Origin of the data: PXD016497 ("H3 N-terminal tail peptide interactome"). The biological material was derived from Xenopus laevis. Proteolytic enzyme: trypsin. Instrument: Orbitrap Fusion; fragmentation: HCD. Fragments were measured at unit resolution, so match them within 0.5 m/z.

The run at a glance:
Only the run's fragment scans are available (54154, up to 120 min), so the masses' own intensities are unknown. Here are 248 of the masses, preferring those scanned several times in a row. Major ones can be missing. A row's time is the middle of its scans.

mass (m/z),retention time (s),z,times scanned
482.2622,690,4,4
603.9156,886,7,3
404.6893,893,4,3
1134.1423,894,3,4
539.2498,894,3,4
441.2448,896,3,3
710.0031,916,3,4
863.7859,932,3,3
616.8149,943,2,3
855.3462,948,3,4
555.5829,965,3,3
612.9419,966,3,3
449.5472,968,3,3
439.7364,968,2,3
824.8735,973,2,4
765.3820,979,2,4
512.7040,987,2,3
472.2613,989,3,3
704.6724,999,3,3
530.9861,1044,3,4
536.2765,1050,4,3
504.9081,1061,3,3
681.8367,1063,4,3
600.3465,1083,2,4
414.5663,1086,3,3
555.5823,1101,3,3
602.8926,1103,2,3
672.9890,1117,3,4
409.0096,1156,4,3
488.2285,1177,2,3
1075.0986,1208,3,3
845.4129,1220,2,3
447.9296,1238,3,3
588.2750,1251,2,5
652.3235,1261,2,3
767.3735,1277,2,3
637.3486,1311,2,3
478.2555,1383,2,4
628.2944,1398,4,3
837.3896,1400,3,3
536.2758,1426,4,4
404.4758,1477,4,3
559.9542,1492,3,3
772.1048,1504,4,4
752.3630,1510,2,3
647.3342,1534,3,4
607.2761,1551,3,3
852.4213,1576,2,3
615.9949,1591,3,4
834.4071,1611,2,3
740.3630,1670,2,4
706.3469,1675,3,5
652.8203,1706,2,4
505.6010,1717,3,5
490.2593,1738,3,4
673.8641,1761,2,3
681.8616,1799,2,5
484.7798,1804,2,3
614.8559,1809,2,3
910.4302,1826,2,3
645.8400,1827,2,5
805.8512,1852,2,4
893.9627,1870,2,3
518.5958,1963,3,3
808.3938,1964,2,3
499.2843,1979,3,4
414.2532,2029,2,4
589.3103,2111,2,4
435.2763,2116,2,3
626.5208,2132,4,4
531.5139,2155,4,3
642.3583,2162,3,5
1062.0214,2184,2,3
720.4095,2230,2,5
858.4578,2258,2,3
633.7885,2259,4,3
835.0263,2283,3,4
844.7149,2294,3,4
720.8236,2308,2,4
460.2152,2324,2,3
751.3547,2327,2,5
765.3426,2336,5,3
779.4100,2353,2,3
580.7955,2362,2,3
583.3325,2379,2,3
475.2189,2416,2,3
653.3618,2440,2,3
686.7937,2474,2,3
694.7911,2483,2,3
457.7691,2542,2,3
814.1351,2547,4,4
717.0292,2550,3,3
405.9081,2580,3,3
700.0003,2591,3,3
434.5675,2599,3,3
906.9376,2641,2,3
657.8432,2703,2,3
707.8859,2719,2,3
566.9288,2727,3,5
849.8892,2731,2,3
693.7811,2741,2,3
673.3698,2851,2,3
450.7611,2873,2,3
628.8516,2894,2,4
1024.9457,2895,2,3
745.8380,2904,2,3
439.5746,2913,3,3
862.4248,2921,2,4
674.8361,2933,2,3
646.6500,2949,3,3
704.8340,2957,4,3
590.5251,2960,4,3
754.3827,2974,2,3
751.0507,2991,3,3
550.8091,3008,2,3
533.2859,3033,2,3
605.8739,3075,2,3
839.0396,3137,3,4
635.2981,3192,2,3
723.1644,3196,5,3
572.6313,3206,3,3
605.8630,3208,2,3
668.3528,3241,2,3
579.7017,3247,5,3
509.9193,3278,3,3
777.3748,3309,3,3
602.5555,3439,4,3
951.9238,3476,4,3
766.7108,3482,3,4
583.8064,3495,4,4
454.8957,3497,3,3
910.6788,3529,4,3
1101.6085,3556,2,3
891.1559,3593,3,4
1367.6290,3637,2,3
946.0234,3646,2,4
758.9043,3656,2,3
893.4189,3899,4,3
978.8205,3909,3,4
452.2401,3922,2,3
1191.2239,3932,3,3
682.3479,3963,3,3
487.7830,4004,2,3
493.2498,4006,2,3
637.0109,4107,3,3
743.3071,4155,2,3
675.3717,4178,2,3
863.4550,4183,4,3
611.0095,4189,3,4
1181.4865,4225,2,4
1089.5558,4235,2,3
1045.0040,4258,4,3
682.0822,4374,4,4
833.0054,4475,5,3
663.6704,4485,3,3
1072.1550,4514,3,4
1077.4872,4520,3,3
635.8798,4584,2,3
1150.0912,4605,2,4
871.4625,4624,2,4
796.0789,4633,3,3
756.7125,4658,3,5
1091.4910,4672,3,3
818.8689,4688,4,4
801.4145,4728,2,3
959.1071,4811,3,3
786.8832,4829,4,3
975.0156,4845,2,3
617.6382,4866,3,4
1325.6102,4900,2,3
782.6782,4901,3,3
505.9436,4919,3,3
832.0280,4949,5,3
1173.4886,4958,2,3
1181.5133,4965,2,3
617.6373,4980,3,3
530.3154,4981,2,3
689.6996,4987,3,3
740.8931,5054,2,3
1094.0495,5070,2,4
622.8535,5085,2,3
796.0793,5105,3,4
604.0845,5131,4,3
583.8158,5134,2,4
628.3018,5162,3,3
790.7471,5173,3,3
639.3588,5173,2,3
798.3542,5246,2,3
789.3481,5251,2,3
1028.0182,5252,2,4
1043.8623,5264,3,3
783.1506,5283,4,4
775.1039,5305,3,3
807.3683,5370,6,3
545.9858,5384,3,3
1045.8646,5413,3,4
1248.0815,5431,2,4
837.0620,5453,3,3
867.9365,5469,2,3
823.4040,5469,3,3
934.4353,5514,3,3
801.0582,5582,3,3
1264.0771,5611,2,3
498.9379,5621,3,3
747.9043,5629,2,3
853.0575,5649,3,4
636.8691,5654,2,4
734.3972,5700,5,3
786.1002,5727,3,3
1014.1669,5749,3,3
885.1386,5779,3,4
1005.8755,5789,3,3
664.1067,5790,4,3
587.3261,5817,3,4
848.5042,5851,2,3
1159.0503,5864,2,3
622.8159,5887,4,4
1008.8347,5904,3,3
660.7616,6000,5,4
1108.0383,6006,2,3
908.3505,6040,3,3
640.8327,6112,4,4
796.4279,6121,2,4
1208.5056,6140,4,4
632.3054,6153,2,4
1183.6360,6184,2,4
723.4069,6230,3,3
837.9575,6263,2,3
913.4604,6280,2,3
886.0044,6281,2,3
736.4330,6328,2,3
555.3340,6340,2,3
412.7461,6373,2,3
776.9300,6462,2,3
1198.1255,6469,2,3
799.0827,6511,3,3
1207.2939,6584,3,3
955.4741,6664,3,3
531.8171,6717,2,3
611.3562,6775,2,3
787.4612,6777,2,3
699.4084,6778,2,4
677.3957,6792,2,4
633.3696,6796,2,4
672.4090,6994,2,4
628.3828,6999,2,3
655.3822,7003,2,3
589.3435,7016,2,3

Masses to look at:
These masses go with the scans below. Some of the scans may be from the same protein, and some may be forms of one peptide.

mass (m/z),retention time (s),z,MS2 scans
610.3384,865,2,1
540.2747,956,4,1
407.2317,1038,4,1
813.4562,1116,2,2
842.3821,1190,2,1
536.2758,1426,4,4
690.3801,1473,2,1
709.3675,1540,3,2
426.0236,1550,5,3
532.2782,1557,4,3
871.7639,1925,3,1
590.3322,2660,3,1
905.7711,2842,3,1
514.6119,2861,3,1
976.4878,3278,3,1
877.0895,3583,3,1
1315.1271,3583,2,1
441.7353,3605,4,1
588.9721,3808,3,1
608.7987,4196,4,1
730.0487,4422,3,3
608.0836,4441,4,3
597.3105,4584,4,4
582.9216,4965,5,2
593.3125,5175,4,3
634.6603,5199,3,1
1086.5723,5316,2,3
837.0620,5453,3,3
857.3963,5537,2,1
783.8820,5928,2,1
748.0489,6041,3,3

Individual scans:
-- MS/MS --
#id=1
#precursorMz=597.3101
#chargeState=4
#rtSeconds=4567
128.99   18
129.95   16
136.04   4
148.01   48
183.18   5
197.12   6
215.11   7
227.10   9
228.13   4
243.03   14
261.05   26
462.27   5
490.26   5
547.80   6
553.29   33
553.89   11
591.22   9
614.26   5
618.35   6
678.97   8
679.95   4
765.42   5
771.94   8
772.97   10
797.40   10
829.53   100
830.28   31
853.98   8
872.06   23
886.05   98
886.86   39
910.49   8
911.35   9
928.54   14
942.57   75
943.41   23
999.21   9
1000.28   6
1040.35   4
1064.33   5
Peak identities:
136.04: immonium Y
148.01: y1
243.03: y2-H2O
261.05: y2
462.27: a4
490.26: b4
553.29: b14^3
591.22: b15^3
614.26: b10^2
618.35: b5
678.97: b11^2
771.94: b13^2
829.53: b14^2
886.05: b15^2
942.57: b16^2
999.21: b17^2
Leading candidate: KVYVKPDM(+15.99)HLEGEDLLLEIE
Confidence: high, 98%
Other candidates: none
Source protein: Pyruvate carboxylase (LOC108715122, A0A1L8GCZ4)

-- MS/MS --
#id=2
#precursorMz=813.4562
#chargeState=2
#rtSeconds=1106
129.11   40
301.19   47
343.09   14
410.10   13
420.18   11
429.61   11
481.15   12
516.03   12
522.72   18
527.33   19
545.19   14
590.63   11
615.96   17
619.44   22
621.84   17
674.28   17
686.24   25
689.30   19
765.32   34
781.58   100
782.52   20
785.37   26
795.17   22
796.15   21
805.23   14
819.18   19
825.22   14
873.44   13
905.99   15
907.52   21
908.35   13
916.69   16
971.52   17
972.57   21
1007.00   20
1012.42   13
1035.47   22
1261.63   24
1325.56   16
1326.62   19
Peak identities:
129.11: y1-H2O
301.19: y3
410.10: b4-H2O
527.33: b5
545.19: y5
971.52: y10
Leading candidate: ALKDVKGQIGAPM(+15.99)PGK
Confidence: fairly high, 90%
Other candidates: none
Source protein: Pyruvate carboxylase (LOC108715122, A0A1L8GCZ4)

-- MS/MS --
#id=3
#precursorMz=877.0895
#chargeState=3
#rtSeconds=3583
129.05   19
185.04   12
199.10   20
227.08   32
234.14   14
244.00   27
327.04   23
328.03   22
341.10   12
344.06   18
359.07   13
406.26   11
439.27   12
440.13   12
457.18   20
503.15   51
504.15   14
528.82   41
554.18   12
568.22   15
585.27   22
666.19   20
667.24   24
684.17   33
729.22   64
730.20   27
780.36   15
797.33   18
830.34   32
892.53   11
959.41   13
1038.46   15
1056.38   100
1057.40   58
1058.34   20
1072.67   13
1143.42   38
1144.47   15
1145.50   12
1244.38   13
Peak identities:
129.05: y1-H2O
234.14: y2
327.04: b3-NH3
344.06: b3
406.26: y4
440.13: b4-NH3
457.18: b4
503.15: y5
504.15: y5 13C
528.82: y10^2
568.22: b5-NH3
585.27: b5
666.19: b6-H2O
667.24: b6-NH3
684.17: b6 or b13-H2O^2
729.22: y7
730.20: y7 13C
780.36: b7-NH3
797.33: b7
830.34: y8
959.41: y9
1038.46: y10-H2O
1056.38: y10
1057.40: y10 13C
1143.42: y11
1144.47: y11 13C
1244.38: y12
Leading candidate: QSQIQVIEDGADTTSPETPEPTASK
Confidence: high, 99%
Other candidates: none
Source protein: Dynactin subunit 1 (dctn1, Q6PCJ1)

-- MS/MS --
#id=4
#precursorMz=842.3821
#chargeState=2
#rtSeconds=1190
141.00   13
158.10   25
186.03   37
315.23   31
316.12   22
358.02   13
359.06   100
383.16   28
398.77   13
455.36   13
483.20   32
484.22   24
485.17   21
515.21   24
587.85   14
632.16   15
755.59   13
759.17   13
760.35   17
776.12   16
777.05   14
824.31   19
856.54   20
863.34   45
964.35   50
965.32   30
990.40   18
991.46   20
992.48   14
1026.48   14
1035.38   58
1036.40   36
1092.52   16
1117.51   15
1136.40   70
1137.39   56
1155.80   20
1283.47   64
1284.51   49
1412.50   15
Peak identities:
158.10: a2 or y1-NH3
186.03: b2
359.06: y3
383.16: b4-H2O
483.20: y9^2
632.16: b6-NH3
759.17: y7-NH3
863.34: y8
964.35: y9
965.32: y9 13C
1035.38: y10
1036.40: y10 13C
1136.40: y11
1137.39: y11 13C
1283.47: y12
1284.51: y12 13C
Leading candidate: NASQFTATSSNTDPSR
Confidence: high, 99%
Other candidates: none
Source protein: TRAF-type zinc finger domain-containing protein 1 (trafd1.S, A0A8J1M3P1)

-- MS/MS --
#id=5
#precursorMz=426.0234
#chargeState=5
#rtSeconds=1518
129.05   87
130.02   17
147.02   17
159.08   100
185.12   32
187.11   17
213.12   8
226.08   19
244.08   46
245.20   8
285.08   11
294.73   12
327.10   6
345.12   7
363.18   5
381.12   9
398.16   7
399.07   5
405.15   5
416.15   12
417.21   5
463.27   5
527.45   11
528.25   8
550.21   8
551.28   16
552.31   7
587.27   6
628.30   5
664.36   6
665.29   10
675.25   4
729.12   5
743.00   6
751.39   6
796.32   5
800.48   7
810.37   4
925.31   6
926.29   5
Peak identities:
129.05: y1-H2O
147.02: y1
159.08: a2
187.11: b2
226.08: y2-H2O
244.08: y2
363.18: y3-H2O
381.12: y3
527.45: y8^2 or b5
665.29: y5
743.00: y12^2
796.32: y6
925.31: y7
Leading candidate: SVLVKDTQAMKEMHFHPK
Confidence: high, 99%
Other candidates: none
Source protein: Pyruvate carboxylase (LOC108715122, A0A1L8GCZ4)

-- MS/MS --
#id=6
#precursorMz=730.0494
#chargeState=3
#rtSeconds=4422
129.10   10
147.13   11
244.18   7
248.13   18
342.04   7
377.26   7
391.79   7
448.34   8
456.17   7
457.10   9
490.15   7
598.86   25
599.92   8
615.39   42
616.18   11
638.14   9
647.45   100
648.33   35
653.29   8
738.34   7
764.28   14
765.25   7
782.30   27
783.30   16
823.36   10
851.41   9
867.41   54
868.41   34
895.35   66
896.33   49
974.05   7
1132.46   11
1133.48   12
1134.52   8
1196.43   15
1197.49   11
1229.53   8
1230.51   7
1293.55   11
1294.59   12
Peak identities:
129.10: y1-H2O
147.13: y1
248.13: y2
377.26: y3
391.79: b8^2
448.34: b9^2
456.17: b4
490.15: y4
598.86: y10^2
638.14: y11-H2O^2
647.45: y11^2
653.29: a7
764.28: b8-H2O
782.30: b8
783.30: b8 13C
867.41: y16^2
895.35: b9
1196.43: y10
1197.49: y10 13C
1293.55: y11
Leading candidate: IEGRPGATLPPM(+15.99)DFSILETK
Confidence: fairly high, 90%
Other candidates: none
Source protein: Pyruvate carboxylase (LOC108715122, A0A1L8GCZ4)

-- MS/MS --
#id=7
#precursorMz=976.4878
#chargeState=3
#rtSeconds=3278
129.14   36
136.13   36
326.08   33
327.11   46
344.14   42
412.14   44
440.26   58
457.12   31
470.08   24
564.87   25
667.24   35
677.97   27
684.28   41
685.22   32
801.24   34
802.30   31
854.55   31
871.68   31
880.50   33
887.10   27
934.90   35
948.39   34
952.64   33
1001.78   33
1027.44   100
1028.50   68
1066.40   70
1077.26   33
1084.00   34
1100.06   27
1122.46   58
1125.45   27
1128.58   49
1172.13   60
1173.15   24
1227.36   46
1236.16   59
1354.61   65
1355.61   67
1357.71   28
Against scan 3, the neutral mass is about 298.19 Da heavier. Shared peaks include that scan's b3 and b4. Moved by the same mass, divided by the ion's charge: scan 3's y7 to 1027.44 (y10 here), y8 to 1128.58 (y11 here), y10 to 1354.61 (y13 here), y10^2 to 677.97 (y13^2 here).
Peak identities:
326.08: b3-H2O
344.14: b3
457.12: b4
564.87: y11^2
677.97: y13^2
684.28: b6
1001.78: y20^2
1027.44: y10
1028.50: y10 13C
1066.40: y21^2
1122.46: y22^2
1128.58: y11
1172.13: y23^2
1236.16: y24^2
1354.61: y13
1355.61: y13 13C
1357.71: a13
Leading candidate: QSQIQVIEDGADTTSPETPEPTASKGLK
Confidence: fairly high, 90%
Other candidates: none
Source protein: Dynactin subunit 1 (dctn1, Q6PCJ1)

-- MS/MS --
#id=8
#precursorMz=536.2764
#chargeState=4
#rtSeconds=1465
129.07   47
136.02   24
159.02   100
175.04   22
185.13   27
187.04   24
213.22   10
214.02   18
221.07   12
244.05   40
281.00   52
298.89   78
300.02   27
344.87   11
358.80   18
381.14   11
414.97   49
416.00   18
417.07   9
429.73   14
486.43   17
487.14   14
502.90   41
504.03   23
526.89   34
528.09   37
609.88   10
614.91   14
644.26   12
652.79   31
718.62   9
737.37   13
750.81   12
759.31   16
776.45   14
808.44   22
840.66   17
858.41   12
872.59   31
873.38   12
Peak identities:
129.07: y1-H2O
159.02: a2
187.04: b2
244.05: y2
381.14: y3
528.09: y4
614.91: y15^3
652.79: y16^3
750.81: y12^2
808.44: y13^2
872.59: y14^2
Leading candidate: SVLVKDTQAM(+15.99)KEMHFHPK
Confidence: low, 45%
Other candidates: SVLVKDTQAMKEM(+15.99)HFHPK [low, 40%]
Same sequence; the site is what is uncertain.
Source protein: Pyruvate carboxylase (LOC108715122, A0A1L8GCZ4)

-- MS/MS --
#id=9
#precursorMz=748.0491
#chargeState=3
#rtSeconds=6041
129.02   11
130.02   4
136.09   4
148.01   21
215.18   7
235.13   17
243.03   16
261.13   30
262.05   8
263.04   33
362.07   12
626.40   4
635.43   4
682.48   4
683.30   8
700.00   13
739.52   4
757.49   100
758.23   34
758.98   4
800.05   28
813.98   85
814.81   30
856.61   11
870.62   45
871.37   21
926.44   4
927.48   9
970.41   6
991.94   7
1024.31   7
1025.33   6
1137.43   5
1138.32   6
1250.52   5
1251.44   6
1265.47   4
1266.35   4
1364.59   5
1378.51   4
Against scan 1, this peptide measures about 144.09 Da lighter. The peaks in common include that scan's y1 and y2. Moved by the same mass, divided by the ion's charge: that scan's b13^2 to 700.00 (b12^2 here), b14^2 to 757.49 (b13^2 here), b15^2 to 813.98 (b14^2 here), b16^2 to 870.62 (b15^2 here), b17^2 to 927.48 (b16^2 here).
Peak identities:
136.09: immonium Y
148.01: y1
235.13: a2
243.03: y2-H2O
261.13: y2
263.04: b2
362.07: b3
626.40: b11-H2O^2
635.43: b11^2
700.00: b12^2
757.49: b13^2
813.98: b14^2
870.62: b15^2
927.48: b16^2
970.41: b8
991.94: b17^2
1251.44: b11-H2O
Leading candidate: VYVKPDMHLEGEDLLLEIE
Confidence: high, 99%
Other candidates: none
Source protein: Pyruvate carboxylase (LOC108715122, A0A1L8GCZ4)

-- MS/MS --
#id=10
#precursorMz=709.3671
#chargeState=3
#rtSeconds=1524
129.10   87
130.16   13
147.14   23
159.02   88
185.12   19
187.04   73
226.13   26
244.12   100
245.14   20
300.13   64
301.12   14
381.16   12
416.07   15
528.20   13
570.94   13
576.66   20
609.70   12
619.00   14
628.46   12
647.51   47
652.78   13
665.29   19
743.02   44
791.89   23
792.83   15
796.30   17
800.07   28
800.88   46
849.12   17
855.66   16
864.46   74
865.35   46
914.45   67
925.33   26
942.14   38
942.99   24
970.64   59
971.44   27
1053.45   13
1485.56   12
Same neutral mass as scan 5, in a different charge state and at about the same time. Shared peaks include scan 5's b2, y1, y2, y3, y5, y6, y7 and y12^2.
Peak identities:
129.10: y1-H2O
147.14: y1
159.02: a2
187.04: b2
226.13: y2-H2O
244.12: y2
300.13: b3
381.16: y3
528.20: y4
576.66: y14^3 or b15-H2O^3
609.70: y15^3
628.46: y10^2 or b16^3
647.51: y16^3
665.29: y5
743.02: y12^2
796.30: y6
800.07: b14^2
864.46: y14^2
914.45: y15^2
925.33: y7
942.14: b16^2
970.64: y16^2
1053.45: y8
Leading candidate: SVLVKDTQAMKEMHFHPK
Confidence: high, 99%
Other candidates: none
Source protein: Pyruvate carboxylase (LOC108715122, A0A1L8GCZ4)

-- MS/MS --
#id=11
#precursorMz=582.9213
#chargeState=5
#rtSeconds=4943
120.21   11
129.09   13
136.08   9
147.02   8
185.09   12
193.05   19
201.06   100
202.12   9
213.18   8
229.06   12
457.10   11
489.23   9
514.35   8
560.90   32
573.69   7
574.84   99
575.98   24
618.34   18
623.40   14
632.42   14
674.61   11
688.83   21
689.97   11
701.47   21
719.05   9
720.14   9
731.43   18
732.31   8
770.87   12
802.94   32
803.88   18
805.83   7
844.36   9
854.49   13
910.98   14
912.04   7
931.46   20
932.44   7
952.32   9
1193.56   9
Peak identities:
129.09: y1-H2O
147.02: y1
201.06: a2
229.06: b2
489.23: y4
618.34: y5
632.42: b12^2
688.83: b13^2
731.43: y6
732.31: y6 13C
844.36: y7
910.98: y16^2
931.46: y8
932.44: y8 13C
1193.56: y10
Leading candidate: DLPRIEGRPGATLPPM(+15.99)DFSILETKLK
Confidence: high, 99%
Other candidates: none
Source protein: Pyruvate carboxylase (LOC108715122, A0A1L8GCZ4)

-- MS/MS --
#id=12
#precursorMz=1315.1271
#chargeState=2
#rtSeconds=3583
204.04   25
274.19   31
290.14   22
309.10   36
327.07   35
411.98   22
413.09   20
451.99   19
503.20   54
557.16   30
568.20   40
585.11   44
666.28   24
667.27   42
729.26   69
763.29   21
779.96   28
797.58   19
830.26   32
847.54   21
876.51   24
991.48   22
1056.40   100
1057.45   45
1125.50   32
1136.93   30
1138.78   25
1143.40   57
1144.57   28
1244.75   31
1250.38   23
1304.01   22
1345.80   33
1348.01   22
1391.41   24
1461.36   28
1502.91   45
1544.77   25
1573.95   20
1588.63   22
Same neutral mass as scan 3, in a different charge state and at about the same time. Shared peaks include scan 3's b5, b7, y5, y7, y8, y10, y11 and y12.
Peak identities:
327.07: b3-NH3
503.20: y5
557.16: a5
568.20: b5-NH3
585.11: b5
666.28: b6-H2O
667.27: b6-NH3
729.26: y7
797.58: b7
830.26: y8
1056.40: y10
1057.45: y10 13C
1143.40: y11
1144.57: y11 13C
1244.75: y12
1345.80: y13
1588.63: y16
Leading candidate: QSQIQVIEDGADTTSPETPEPTASK
Confidence: fairly high, 90%
Other candidates: none
Source protein: Dynactin subunit 1 (dctn1, Q6PCJ1)

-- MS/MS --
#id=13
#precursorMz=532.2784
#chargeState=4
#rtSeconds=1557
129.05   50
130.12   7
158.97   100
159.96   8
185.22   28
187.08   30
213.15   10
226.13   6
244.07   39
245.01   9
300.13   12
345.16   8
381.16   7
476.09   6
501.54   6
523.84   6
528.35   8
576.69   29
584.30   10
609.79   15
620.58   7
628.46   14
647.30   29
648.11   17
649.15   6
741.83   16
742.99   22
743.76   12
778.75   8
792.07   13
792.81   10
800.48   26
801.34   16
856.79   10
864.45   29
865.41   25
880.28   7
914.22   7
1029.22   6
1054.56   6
Same neutral mass as scan 5, in a different charge state. Recurring here: scan 5's b2, y2 and y12^2.
Peak identities:
129.05: y1-H2O
158.97: a2
187.08: b2
226.13: y2-H2O
244.07: y2
300.13: b3
576.69: y14^3 or b15-H2O^3
609.79: y15^3
628.46: y10^2 or b16^3
647.30: y5-H2O or y16^3
742.99: y12^2
800.48: y13^2
864.45: y14^2 or b15-H2O^2
914.22: y15^2
Leading candidate: SVLVKDTQAMKEMHFHPK
Confidence: high, 99%
Other candidates: none
Source protein: Pyruvate carboxylase (LOC108715122, A0A1L8GCZ4)

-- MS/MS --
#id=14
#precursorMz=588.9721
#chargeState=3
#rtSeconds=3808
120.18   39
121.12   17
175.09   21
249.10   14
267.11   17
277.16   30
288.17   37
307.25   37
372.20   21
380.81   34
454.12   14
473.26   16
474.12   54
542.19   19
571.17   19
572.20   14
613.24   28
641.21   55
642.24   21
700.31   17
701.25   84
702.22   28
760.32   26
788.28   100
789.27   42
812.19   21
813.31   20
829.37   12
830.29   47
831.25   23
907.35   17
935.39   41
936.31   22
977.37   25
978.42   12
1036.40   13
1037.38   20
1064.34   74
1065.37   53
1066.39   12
Peak identities:
175.09: y1
288.17: y2
473.26: y4
542.19: b5
571.17: y5-NH3
613.24: a6
641.21: b6
642.24: b6 13C
701.25: y6
702.22: y6 13C
788.28: b7
789.27: b7 13C
830.29: y7
831.25: y7 13C
935.39: b8
936.31: b8 13C
977.37: y8
978.42: y8 13C
1064.34: b9
1065.37: b9 13C
Leading candidate: AGQREVFFELN(+0.98)GQLR
Confidence: low, 60%
Other candidates: AGQREVFFELNGQ(+0.98)LR [low, 40%]
Same sequence; the site is what is uncertain.
Source protein: Pyruvate carboxylase (LOC108715122, A0A1L8GCZ4)

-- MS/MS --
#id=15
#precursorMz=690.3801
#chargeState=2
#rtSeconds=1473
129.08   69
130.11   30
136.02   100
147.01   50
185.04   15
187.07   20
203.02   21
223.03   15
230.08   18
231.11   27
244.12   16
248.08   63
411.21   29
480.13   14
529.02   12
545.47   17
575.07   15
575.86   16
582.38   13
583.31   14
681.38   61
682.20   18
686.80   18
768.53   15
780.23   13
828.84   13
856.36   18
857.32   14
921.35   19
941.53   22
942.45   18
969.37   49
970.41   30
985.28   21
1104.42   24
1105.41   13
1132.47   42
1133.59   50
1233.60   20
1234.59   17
Peak identities:
129.08: y1-H2O
136.02: immonium Y
147.01: y1
203.02: a2
230.08: y2-H2O
231.11: b2
248.08: y2
411.21: y3
583.31: b5-H2O
681.38: precursor-H2O^2
856.36: b8
969.37: b9
970.41: b9 13C
1132.47: b10
1233.60: b11
1234.59: b11 13C
Leading candidate: TETIRPASIYTK
Confidence: high, 99%
Other candidates: none
Source protein: Carnitine O-palmitoyltransferase 2, mitochondrial (cpt2, Q7ZXE1)

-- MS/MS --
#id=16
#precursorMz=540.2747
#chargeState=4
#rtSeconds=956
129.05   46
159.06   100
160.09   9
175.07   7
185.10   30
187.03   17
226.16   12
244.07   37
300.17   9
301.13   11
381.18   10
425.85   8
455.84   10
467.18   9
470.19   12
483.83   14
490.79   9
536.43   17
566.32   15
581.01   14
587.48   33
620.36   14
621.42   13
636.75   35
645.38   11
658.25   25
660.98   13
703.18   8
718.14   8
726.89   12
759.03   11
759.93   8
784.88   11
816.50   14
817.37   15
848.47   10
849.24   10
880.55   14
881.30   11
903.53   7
Against scan 13, this peptide measures about 31.99 Da heavier. Recurring here: that scan's b2, b3 and y2. Moved by the same mass, divided by the ion's charge: scan 13's y12^2 to 759.03.
Peak identities:
129.05: y1-H2O
159.06: a2
187.03: b2
226.16: y2-H2O
244.07: y2
300.17: b3
381.18: y3
587.48: y14^3
658.25: y16^3
759.03: y12^2
880.55: y14^2 or b15-H2O^2
Leading candidate: SVLVKDTQAM(+15.99)KEM(+15.99)HFHPK
Confidence: fairly high, 90%
Other candidates: none
Source protein: Pyruvate carboxylase (LOC108715122, A0A1L8GCZ4)

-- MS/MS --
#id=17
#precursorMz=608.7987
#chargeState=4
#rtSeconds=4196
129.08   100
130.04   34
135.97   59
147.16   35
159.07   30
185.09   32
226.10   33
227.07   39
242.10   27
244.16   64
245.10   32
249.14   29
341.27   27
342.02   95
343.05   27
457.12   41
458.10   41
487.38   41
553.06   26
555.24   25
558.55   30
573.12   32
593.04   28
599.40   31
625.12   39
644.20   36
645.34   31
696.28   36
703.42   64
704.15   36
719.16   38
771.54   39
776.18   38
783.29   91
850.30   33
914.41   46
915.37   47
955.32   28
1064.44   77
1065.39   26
Peak identities:
129.08: y1-H2O
135.97: immonium Y
147.16: y1
226.10: y2-H2O
242.10: b2
244.16: y2
457.12: b4
625.12: y5
696.28: y6
703.42: b12^2
783.29: y7
850.30: b7
914.41: y8
1064.44: b9
1065.39: b9 13C
Leading candidate: LKSKYDDITPEDIMSAAM(+15.99)YPK
Confidence: high, 99%
Other candidates: none
Source protein: Pyruvate carboxylase (LOC108715122, A0A1L8GCZ4)

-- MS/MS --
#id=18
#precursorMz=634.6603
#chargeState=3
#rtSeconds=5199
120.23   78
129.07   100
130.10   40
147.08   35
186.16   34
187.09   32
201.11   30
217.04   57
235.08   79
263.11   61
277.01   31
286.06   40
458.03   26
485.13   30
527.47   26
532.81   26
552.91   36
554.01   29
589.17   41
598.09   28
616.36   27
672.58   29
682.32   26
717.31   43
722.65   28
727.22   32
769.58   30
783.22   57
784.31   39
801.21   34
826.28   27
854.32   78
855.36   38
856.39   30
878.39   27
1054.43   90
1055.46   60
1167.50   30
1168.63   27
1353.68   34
Peak identities:
129.07: y1-H2O
147.08: y1
235.08: a2
263.11: b2
527.47: y9^2
682.32: y5
717.31: b7-H2O or y13-H2O^2
769.58: y14^2
783.22: y6
854.32: y7
855.36: y7 13C
878.39: b16^2 or y16^2
1054.43: y9
1055.46: y9 13C
1167.50: y10
1168.63: y10 13C
Leading candidate: FDTSVNALSIATMEFKK
Confidence: high, 99%
Other candidates: none
Source protein: Carnitine O-palmitoyltransferase 2, mitochondrial (cpt2, Q7ZXE1)

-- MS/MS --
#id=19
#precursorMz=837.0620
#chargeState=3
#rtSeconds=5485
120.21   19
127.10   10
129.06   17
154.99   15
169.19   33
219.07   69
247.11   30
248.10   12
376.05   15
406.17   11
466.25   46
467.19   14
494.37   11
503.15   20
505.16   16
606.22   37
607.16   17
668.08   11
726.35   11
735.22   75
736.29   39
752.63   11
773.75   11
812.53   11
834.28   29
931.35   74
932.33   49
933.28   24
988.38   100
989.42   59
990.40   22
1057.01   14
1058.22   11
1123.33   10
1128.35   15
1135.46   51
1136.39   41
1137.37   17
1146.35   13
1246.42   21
Peak identities:
219.07: a2
247.11: b2
376.05: b3
466.25: y8^2
503.15: y4
505.16: b4
606.22: y5
607.16: y5 13C
668.08: b5
726.35: y13^2
735.22: y6
736.29: y6 13C
834.28: y7
931.35: y8
932.33: y8 13C
988.38: y9
989.42: y9 13C
1128.35: b9-NH3
1135.46: y10
1136.39: y10 13C
1246.42: b10
Leading candidate: VFEEYKDFSTQFGPVECLNTR
Confidence: high, 99%
Other candidates: none
Source protein: Pyruvate carboxylase (LOC108715122, A0A1L8GCZ4)

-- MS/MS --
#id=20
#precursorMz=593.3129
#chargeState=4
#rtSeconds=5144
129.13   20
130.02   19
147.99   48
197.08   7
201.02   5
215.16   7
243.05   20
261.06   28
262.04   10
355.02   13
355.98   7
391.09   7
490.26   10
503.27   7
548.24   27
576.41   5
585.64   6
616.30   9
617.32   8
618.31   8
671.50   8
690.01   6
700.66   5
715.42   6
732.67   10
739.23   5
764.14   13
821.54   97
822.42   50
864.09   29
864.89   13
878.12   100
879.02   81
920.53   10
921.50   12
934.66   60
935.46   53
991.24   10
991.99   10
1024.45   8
Against scan 1, this peptide measures about 15.99 Da lighter. The peaks in common include scan 1's b4, b5, y1 and y2. Moved by the same mass, divided by the ion's charge: that scan's b13^2 to 764.14, b14^2 to 821.54, b14^3 to 548.24, b15^2 to 878.12, b15^3 to 585.64.
Peak identities:
147.99: y1
243.05: y2-H2O
261.06: y2
391.09: b3
490.26: b4
503.27: y4
548.24: b14^3
585.64: b15^3
616.30: y5
618.31: b5
715.42: b6
764.14: b13^2
821.54: b14^2
878.12: b15^2
934.66: b16^2
991.24: b17^2
Leading candidate: KVYVKPDMHLEGEDLLLEIE
Confidence: high, 99%
Other candidates: none
Source protein: Pyruvate carboxylase (LOC108715122, A0A1L8GCZ4)

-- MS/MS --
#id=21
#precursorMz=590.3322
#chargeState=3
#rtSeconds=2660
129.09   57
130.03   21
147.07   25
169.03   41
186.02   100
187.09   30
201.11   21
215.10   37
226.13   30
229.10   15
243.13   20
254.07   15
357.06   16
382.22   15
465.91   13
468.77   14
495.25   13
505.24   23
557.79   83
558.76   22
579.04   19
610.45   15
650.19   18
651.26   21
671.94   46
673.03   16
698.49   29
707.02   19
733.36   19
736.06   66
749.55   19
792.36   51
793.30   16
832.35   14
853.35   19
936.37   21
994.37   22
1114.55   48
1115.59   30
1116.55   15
Peak identities:
129.09: y1-H2O
147.07: y1
169.03: b2-NH3
186.02: b2
229.10: y2-NH3
505.24: y4
557.79: y10^2
671.94: y12^2
698.49: b14^2 or y13-H2O^2
733.36: y6
736.06: y14^2
792.36: y15^2
832.35: y7
1114.55: y10
1115.59: y10 13C
Leading candidate: GQIGAPMPGKVIDMKVK
Confidence: high, 99%
Other candidates: none
Source protein: Pyruvate carboxylase (LOC108715122, A0A1L8GCZ4)

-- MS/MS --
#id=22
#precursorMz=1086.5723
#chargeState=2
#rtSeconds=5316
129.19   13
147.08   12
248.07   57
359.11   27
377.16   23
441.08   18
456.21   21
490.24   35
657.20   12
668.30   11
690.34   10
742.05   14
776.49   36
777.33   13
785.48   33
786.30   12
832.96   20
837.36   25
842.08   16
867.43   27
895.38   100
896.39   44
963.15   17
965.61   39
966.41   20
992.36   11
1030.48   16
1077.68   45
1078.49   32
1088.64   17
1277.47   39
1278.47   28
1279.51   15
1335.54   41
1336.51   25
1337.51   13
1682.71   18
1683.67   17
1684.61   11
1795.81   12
Relative to scan 6, the neutral mass is about 16.00 Da lighter. Recurring here: that scan's b4, b9, y1, y2, y3 and y4. Shifted by that mass: that scan's y11 to 1277.47.
Peak identities:
147.08: y1
248.07: y2
359.11: y3-H2O
377.16: y3
456.21: b4
490.24: y4
668.30: b13^2
690.34: y6
742.05: b14^2
785.48: b15^2
832.96: b16-H2O^2
837.36: y7
842.08: b16^2
867.43: a9
895.38: b9
896.39: b9 13C
963.15: b18^2
965.61: y18^2
992.36: b10
1030.48: y19^2
1077.68: precursor-H2O^2
1277.47: y11
1278.47: y11 13C
1335.54: b13
1336.51: b13 13C
1682.71: b16
1683.67: b16 13C
1795.81: b17
Leading candidate: IEGRPGATLPPMDFSILETK
Confidence: high, 99%
Other candidates: none
Source protein: Pyruvate carboxylase (LOC108715122, A0A1L8GCZ4)

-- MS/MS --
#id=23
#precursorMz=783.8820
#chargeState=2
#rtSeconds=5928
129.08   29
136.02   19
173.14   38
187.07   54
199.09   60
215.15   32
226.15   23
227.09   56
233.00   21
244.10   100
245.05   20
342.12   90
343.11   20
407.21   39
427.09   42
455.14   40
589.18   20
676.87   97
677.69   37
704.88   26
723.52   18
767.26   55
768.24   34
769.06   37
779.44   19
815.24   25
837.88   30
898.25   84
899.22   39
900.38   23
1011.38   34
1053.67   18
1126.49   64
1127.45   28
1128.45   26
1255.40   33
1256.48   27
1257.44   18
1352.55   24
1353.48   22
Peak identities:
129.08: y1-H2O
136.02: immonium Y
187.07: a2
215.15: b2
226.15: y2-H2O
244.10: y2
407.21: y3
676.87: y12^2
767.26: y7
768.24: y7 13C
898.25: y8
899.22: y8 13C
1011.38: y9
1126.49: y10
1127.45: y10 13C
1255.40: y11
1256.48: y11 13C
1352.55: y12
1353.48: y12 13C
Leading candidate: ITPEDIMSAAMYPK
Confidence: high, 99%
Other candidates: none
Source protein: Pyruvate carboxylase (LOC108715122, A0A1L8GCZ4)

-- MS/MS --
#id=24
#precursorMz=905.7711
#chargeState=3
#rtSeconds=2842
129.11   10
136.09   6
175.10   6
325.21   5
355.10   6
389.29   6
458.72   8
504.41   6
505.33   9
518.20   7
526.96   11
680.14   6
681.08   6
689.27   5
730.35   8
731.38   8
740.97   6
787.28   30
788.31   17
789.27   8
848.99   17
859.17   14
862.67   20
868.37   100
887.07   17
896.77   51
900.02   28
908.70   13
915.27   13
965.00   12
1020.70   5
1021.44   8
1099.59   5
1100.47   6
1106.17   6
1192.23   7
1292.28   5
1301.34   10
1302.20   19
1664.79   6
Peak identities: -
Leading candidate: no confident match

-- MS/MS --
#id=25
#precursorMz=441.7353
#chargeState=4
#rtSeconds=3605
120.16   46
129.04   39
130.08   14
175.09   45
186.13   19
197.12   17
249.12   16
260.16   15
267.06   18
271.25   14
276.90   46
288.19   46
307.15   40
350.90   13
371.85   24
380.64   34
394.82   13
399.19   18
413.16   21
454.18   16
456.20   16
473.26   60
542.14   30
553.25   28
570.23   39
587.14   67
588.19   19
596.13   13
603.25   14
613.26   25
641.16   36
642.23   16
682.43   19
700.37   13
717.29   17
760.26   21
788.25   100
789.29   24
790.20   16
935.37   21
Peak identities:
120.16: immonium F
129.04: b2
175.09: y1
288.19: y2
350.90: y6^2
394.82: b7^2
399.19: y3-NH3
413.16: b4
456.20: y4-NH3
473.26: y4
542.14: b5
553.25: y9-H2O^2
587.14: y5
588.19: y5 13C
613.26: a6
641.16: b6
642.23: b6 13C
700.37: y6
788.25: b7
789.29: b7 13C
935.37: b8
Leading candidate: AGQREVFFELNGQLR
Confidence: high, 99%
Other candidates: none
Source protein: Pyruvate carboxylase (LOC108715122, A0A1L8GCZ4)

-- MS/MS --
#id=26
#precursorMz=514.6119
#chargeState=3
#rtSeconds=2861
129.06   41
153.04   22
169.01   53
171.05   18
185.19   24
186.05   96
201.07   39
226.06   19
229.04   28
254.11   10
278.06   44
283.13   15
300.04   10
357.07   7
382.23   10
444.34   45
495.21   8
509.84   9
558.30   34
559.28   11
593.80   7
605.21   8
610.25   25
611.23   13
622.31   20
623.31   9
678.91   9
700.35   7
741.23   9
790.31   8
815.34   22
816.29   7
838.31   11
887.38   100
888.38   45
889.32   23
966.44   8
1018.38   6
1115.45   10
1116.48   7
Against scan 21, the neutral mass is about 227.16 Da lighter. Shared peaks include scan 21's b2. Moved by the same mass, divided by the ion's charge: that scan's y4 to 278.06 (y2 here), y7 to 605.21 (y5 here), y10 to 887.38 (y8 here), y10^2 to 444.34 (y8^2 here), y12^2 to 558.30 (y10^2 here).
Peak identities:
129.06: y1-H2O
169.01: b2-NH3
186.05: b2
278.06: y2
444.34: y8^2
509.84: y9^2 or b11-H2O^2
558.30: y10^2
593.80: y11^2
605.21: y5
622.31: y12^2
678.91: y13^2
790.31: y7
887.38: y8
888.38: y8 13C
1115.45: y10
1116.48: y10 13C
Leading candidate: GQIGAPMPGKVIDMK
Confidence: high, 99%
Other candidates: none
Source protein: Pyruvate carboxylase (LOC108715122, A0A1L8GCZ4)

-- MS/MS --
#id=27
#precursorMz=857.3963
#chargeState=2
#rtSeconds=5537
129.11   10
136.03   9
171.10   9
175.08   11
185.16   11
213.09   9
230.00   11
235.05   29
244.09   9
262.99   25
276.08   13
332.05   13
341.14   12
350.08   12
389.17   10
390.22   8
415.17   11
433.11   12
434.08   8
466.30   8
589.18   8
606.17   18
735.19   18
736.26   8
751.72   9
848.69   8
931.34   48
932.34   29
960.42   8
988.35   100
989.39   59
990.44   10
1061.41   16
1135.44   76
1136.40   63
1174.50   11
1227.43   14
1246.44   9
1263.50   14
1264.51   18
Compared with scan 19, the neutral mass is about 795.39 Da lighter. Recurring here: that scan's y5, y6, y8, y8^2, y9 and y10.
Peak identities:
175.08: y1
235.05: a2
262.99: b2
276.08: y2
332.05: b3-H2O
350.08: b3
433.11: b4-H2O
466.30: y8^2
589.18: y5-NH3
606.17: y5
735.19: y6
736.26: y6 13C
931.34: y8
932.34: y8 13C
988.35: y9
989.39: y9 13C
1135.44: y10
1136.40: y10 13C
1246.44: y11-NH3
1263.50: y11
Leading candidate: DFSTQFGPVECLNTR
Confidence: high, 99%
Other candidates: none
Source protein: Pyruvate carboxylase (LOC108715122, A0A1L8GCZ4)

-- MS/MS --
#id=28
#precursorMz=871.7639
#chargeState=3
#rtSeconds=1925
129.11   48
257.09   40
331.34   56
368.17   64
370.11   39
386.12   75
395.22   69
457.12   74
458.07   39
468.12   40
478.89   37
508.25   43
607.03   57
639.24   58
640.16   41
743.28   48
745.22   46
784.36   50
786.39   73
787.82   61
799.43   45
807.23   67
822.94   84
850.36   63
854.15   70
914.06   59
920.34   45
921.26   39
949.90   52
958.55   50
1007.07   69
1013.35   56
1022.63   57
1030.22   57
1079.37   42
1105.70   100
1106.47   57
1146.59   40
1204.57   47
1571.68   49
Peak identities:
129.11: y1-H2O
331.34: y3
386.12: b4
457.12: b5
745.22: y8
786.39: y17^2
958.55: y20^2
1022.63: y21^2
1079.37: y22^2
1105.70: y12
1204.57: y13
1571.68: y17
Leading candidate: AENAAIQQDTPQAAVADSSAASGKPSK
Confidence: fairly high, 90%
Other candidates: none
Source protein: ATPase family AAA domain-containing protein 5 isoform X1 (atad5.L, A0A8J1LW67)

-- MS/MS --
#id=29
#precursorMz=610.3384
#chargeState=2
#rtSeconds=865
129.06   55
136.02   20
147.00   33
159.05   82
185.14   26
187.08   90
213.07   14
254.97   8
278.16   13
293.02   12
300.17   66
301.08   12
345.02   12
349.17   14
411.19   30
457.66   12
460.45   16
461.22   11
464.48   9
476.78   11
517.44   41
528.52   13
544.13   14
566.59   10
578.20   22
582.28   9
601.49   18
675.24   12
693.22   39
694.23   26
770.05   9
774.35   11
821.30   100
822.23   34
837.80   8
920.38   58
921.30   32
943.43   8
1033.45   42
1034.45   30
Compared with scan 10, the neutral mass is about 906.42 Da lighter. The peaks in common include that scan's b2, b3 and y1. Moved by the same mass, divided by the ion's charge: scan 10's y14^2 to 411.19 (y7^2 here), y16^2 to 517.44 (y9^2 here).
Peak identities:
129.06: y1-H2O
147.00: y1
159.05: a2
187.08: b2
278.16: y2
300.17: b3
349.17: y3
411.19: y7^2
517.44: y9^2
578.20: y5
601.49: precursor-H2O^2
675.24: y6-H2O
693.22: y6
821.30: y7
822.23: y7 13C
920.38: y8
921.30: y8 13C
1033.45: y9
1034.45: y9 13C
Leading candidate: SVLVKDTQAMK
Confidence: high, 99%
Other candidates: none
Source protein: Pyruvate carboxylase (LOC108715122, A0A1L8GCZ4)

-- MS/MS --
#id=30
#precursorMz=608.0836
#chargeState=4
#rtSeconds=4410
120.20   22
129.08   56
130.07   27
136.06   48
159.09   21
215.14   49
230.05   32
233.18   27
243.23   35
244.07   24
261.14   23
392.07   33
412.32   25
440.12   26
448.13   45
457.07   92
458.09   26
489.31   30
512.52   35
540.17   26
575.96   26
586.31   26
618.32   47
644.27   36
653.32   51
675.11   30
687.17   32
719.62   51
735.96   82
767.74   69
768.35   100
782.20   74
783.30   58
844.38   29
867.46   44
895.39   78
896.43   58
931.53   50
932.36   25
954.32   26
Compared with scan 6, this peptide measures about 241.18 Da heavier. Recurring here: that scan's b9. Shifted by that mass, divided by the ion's charge: scan 6's y2 to 489.31 (y4 here), y3 to 618.32 (y5 here), y10^2 to 719.62 (y12^2 here), y11^2 to 768.35 (y13^2 here).
Peak identities:
120.20: immonium F
129.08: y1-H2O
215.14: a2
243.23: b2
489.31: y4
512.52: y13^3
618.32: y5
719.62: y12^2
768.35: y13^2
844.38: y7
895.39: b9
931.53: y8
932.36: y8 13C
Leading candidate: IEGRPGATLPPM(+15.99)DFSILETKLK
Confidence: high, 99%
Other candidates: none
Source protein: Pyruvate carboxylase (LOC108715122, A0A1L8GCZ4)

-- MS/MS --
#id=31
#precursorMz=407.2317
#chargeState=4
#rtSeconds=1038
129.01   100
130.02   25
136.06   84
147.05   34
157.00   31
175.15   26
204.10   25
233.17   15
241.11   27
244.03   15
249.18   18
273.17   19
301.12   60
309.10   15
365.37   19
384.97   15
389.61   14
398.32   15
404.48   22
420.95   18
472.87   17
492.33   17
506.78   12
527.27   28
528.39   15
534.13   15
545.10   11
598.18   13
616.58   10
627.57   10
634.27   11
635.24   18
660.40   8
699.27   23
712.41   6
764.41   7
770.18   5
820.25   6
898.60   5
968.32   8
Same neutral mass as scan 2, at another charge. Recurring here: scan 2's b5, y3 and y5.
Peak identities:
129.01: y1-H2O
147.05: y1
157.00: a2 or b3^2
204.10: y2
273.17: y5^2
301.12: y3
420.95: b8^2
527.27: b5
545.10: y5
598.18: y6-H2O
712.41: b7
Leading candidate: ALKDVKGQIGAPM(+15.99)PGK
Confidence: high, 99%
Other candidates: none
Source protein: Pyruvate carboxylase (LOC108715122, A0A1L8GCZ4)

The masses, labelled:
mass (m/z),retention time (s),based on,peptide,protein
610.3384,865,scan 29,SVLVKDTQAMK,Pyruvate carboxylase (A0A1L8GCZ4)
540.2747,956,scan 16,SVLVKDTQAM(+15.99)KEM(+15.99)HFHPK,Pyruvate carboxylase (A0A1L8GCZ4)
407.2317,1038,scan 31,ALKDVKGQIGAPM(+15.99)PGK,Pyruvate carboxylase (A0A1L8GCZ4)
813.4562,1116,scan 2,ALKDVKGQIGAPM(+15.99)PGK,Pyruvate carboxylase (A0A1L8GCZ4)
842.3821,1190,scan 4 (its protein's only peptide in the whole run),NASQFTATSSNTDPSR,trafd1.S (rests on one peptide)
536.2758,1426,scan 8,SVLVKDTQAM(+15.99)KEMHFHPK (site uncertain),Pyruvate carboxylase (A0A1L8GCZ4)
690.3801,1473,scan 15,TETIRPASIYTK,cpt2
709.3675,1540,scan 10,SVLVKDTQAMKEMHFHPK,Pyruvate carboxylase (A0A1L8GCZ4)
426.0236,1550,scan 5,SVLVKDTQAMKEMHFHPK,Pyruvate carboxylase (A0A1L8GCZ4)
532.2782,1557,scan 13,SVLVKDTQAMKEMHFHPK,Pyruvate carboxylase (A0A1L8GCZ4)
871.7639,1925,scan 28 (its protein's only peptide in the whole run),AENAAIQQDTPQAAVADSSAASGKPSK,atad5.L (rests on one peptide)
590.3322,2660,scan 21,GQIGAPMPGKVIDMKVK,Pyruvate carboxylase (A0A1L8GCZ4)
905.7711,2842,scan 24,unassigned,-
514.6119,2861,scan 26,GQIGAPMPGKVIDMK,Pyruvate carboxylase (A0A1L8GCZ4)
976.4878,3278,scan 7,QSQIQVIEDGADTTSPETPEPTASKGLK,dctn1
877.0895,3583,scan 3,QSQIQVIEDGADTTSPETPEPTASK,dctn1
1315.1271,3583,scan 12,QSQIQVIEDGADTTSPETPEPTASK,dctn1
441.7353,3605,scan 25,AGQREVFFELNGQLR,Pyruvate carboxylase (A0A1L8GCZ4)
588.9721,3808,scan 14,AGQREVFFELN(+0.98)GQLR (site uncertain),Pyruvate carboxylase (A0A1L8GCZ4)
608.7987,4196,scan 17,LKSKYDDITPEDIMSAAM(+15.99)YPK,Pyruvate carboxylase (A0A1L8GCZ4)
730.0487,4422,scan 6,IEGRPGATLPPM(+15.99)DFSILETK,Pyruvate carboxylase (A0A1L8GCZ4)
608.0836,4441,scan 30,IEGRPGATLPPM(+15.99)DFSILETKLK,Pyruvate carboxylase (A0A1L8GCZ4)
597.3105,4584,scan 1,KVYVKPDM(+15.99)HLEGEDLLLEIE,Pyruvate carboxylase (A0A1L8GCZ4)
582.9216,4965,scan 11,DLPRIEGRPGATLPPM(+15.99)DFSILETKLK,Pyruvate carboxylase (A0A1L8GCZ4)
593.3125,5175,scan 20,KVYVKPDMHLEGEDLLLEIE,Pyruvate carboxylase (A0A1L8GCZ4)
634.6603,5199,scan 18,FDTSVNALSIATMEFKK,cpt2
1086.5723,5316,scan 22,IEGRPGATLPPMDFSILETK,Pyruvate carboxylase (A0A1L8GCZ4)
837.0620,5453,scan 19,VFEEYKDFSTQFGPVECLNTR,Pyruvate carboxylase (A0A1L8GCZ4)
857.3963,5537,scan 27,DFSTQFGPVECLNTR,Pyruvate carboxylase (A0A1L8GCZ4)
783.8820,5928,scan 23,ITPEDIMSAAMYPK,Pyruvate carboxylase (A0A1L8GCZ4)
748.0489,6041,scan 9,VYVKPDMHLEGEDLLLEIE,Pyruvate carboxylase (A0A1L8GCZ4)

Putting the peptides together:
- Scans 1, 2, 5, 6, 8, 9, 10, 11, 13, 14, 16, 17, 19, 20, 21, 22, 23, 25, 26, 27, 29, 30 and 31: 15 peptides of Pyruvate carboxylase (LOC108715122, A0A1L8GCZ4). These scans cover residues 970-1035, 1070-1125 and 1158-1177 of its 1177 residues.
- Scans 3, 7 and 12: 2 peptides of Dynactin subunit 1 (dctn1, Q6PCJ1). These scans cover residues 74-101 of its 1232 residues.
- Scans 15 and 18: 2 peptides of Carnitine O-palmitoyltransferase 2, mitochondrial (cpt2, Q7ZXE1). These scans cover residues 436-452 and 501-512 of its 659 residues.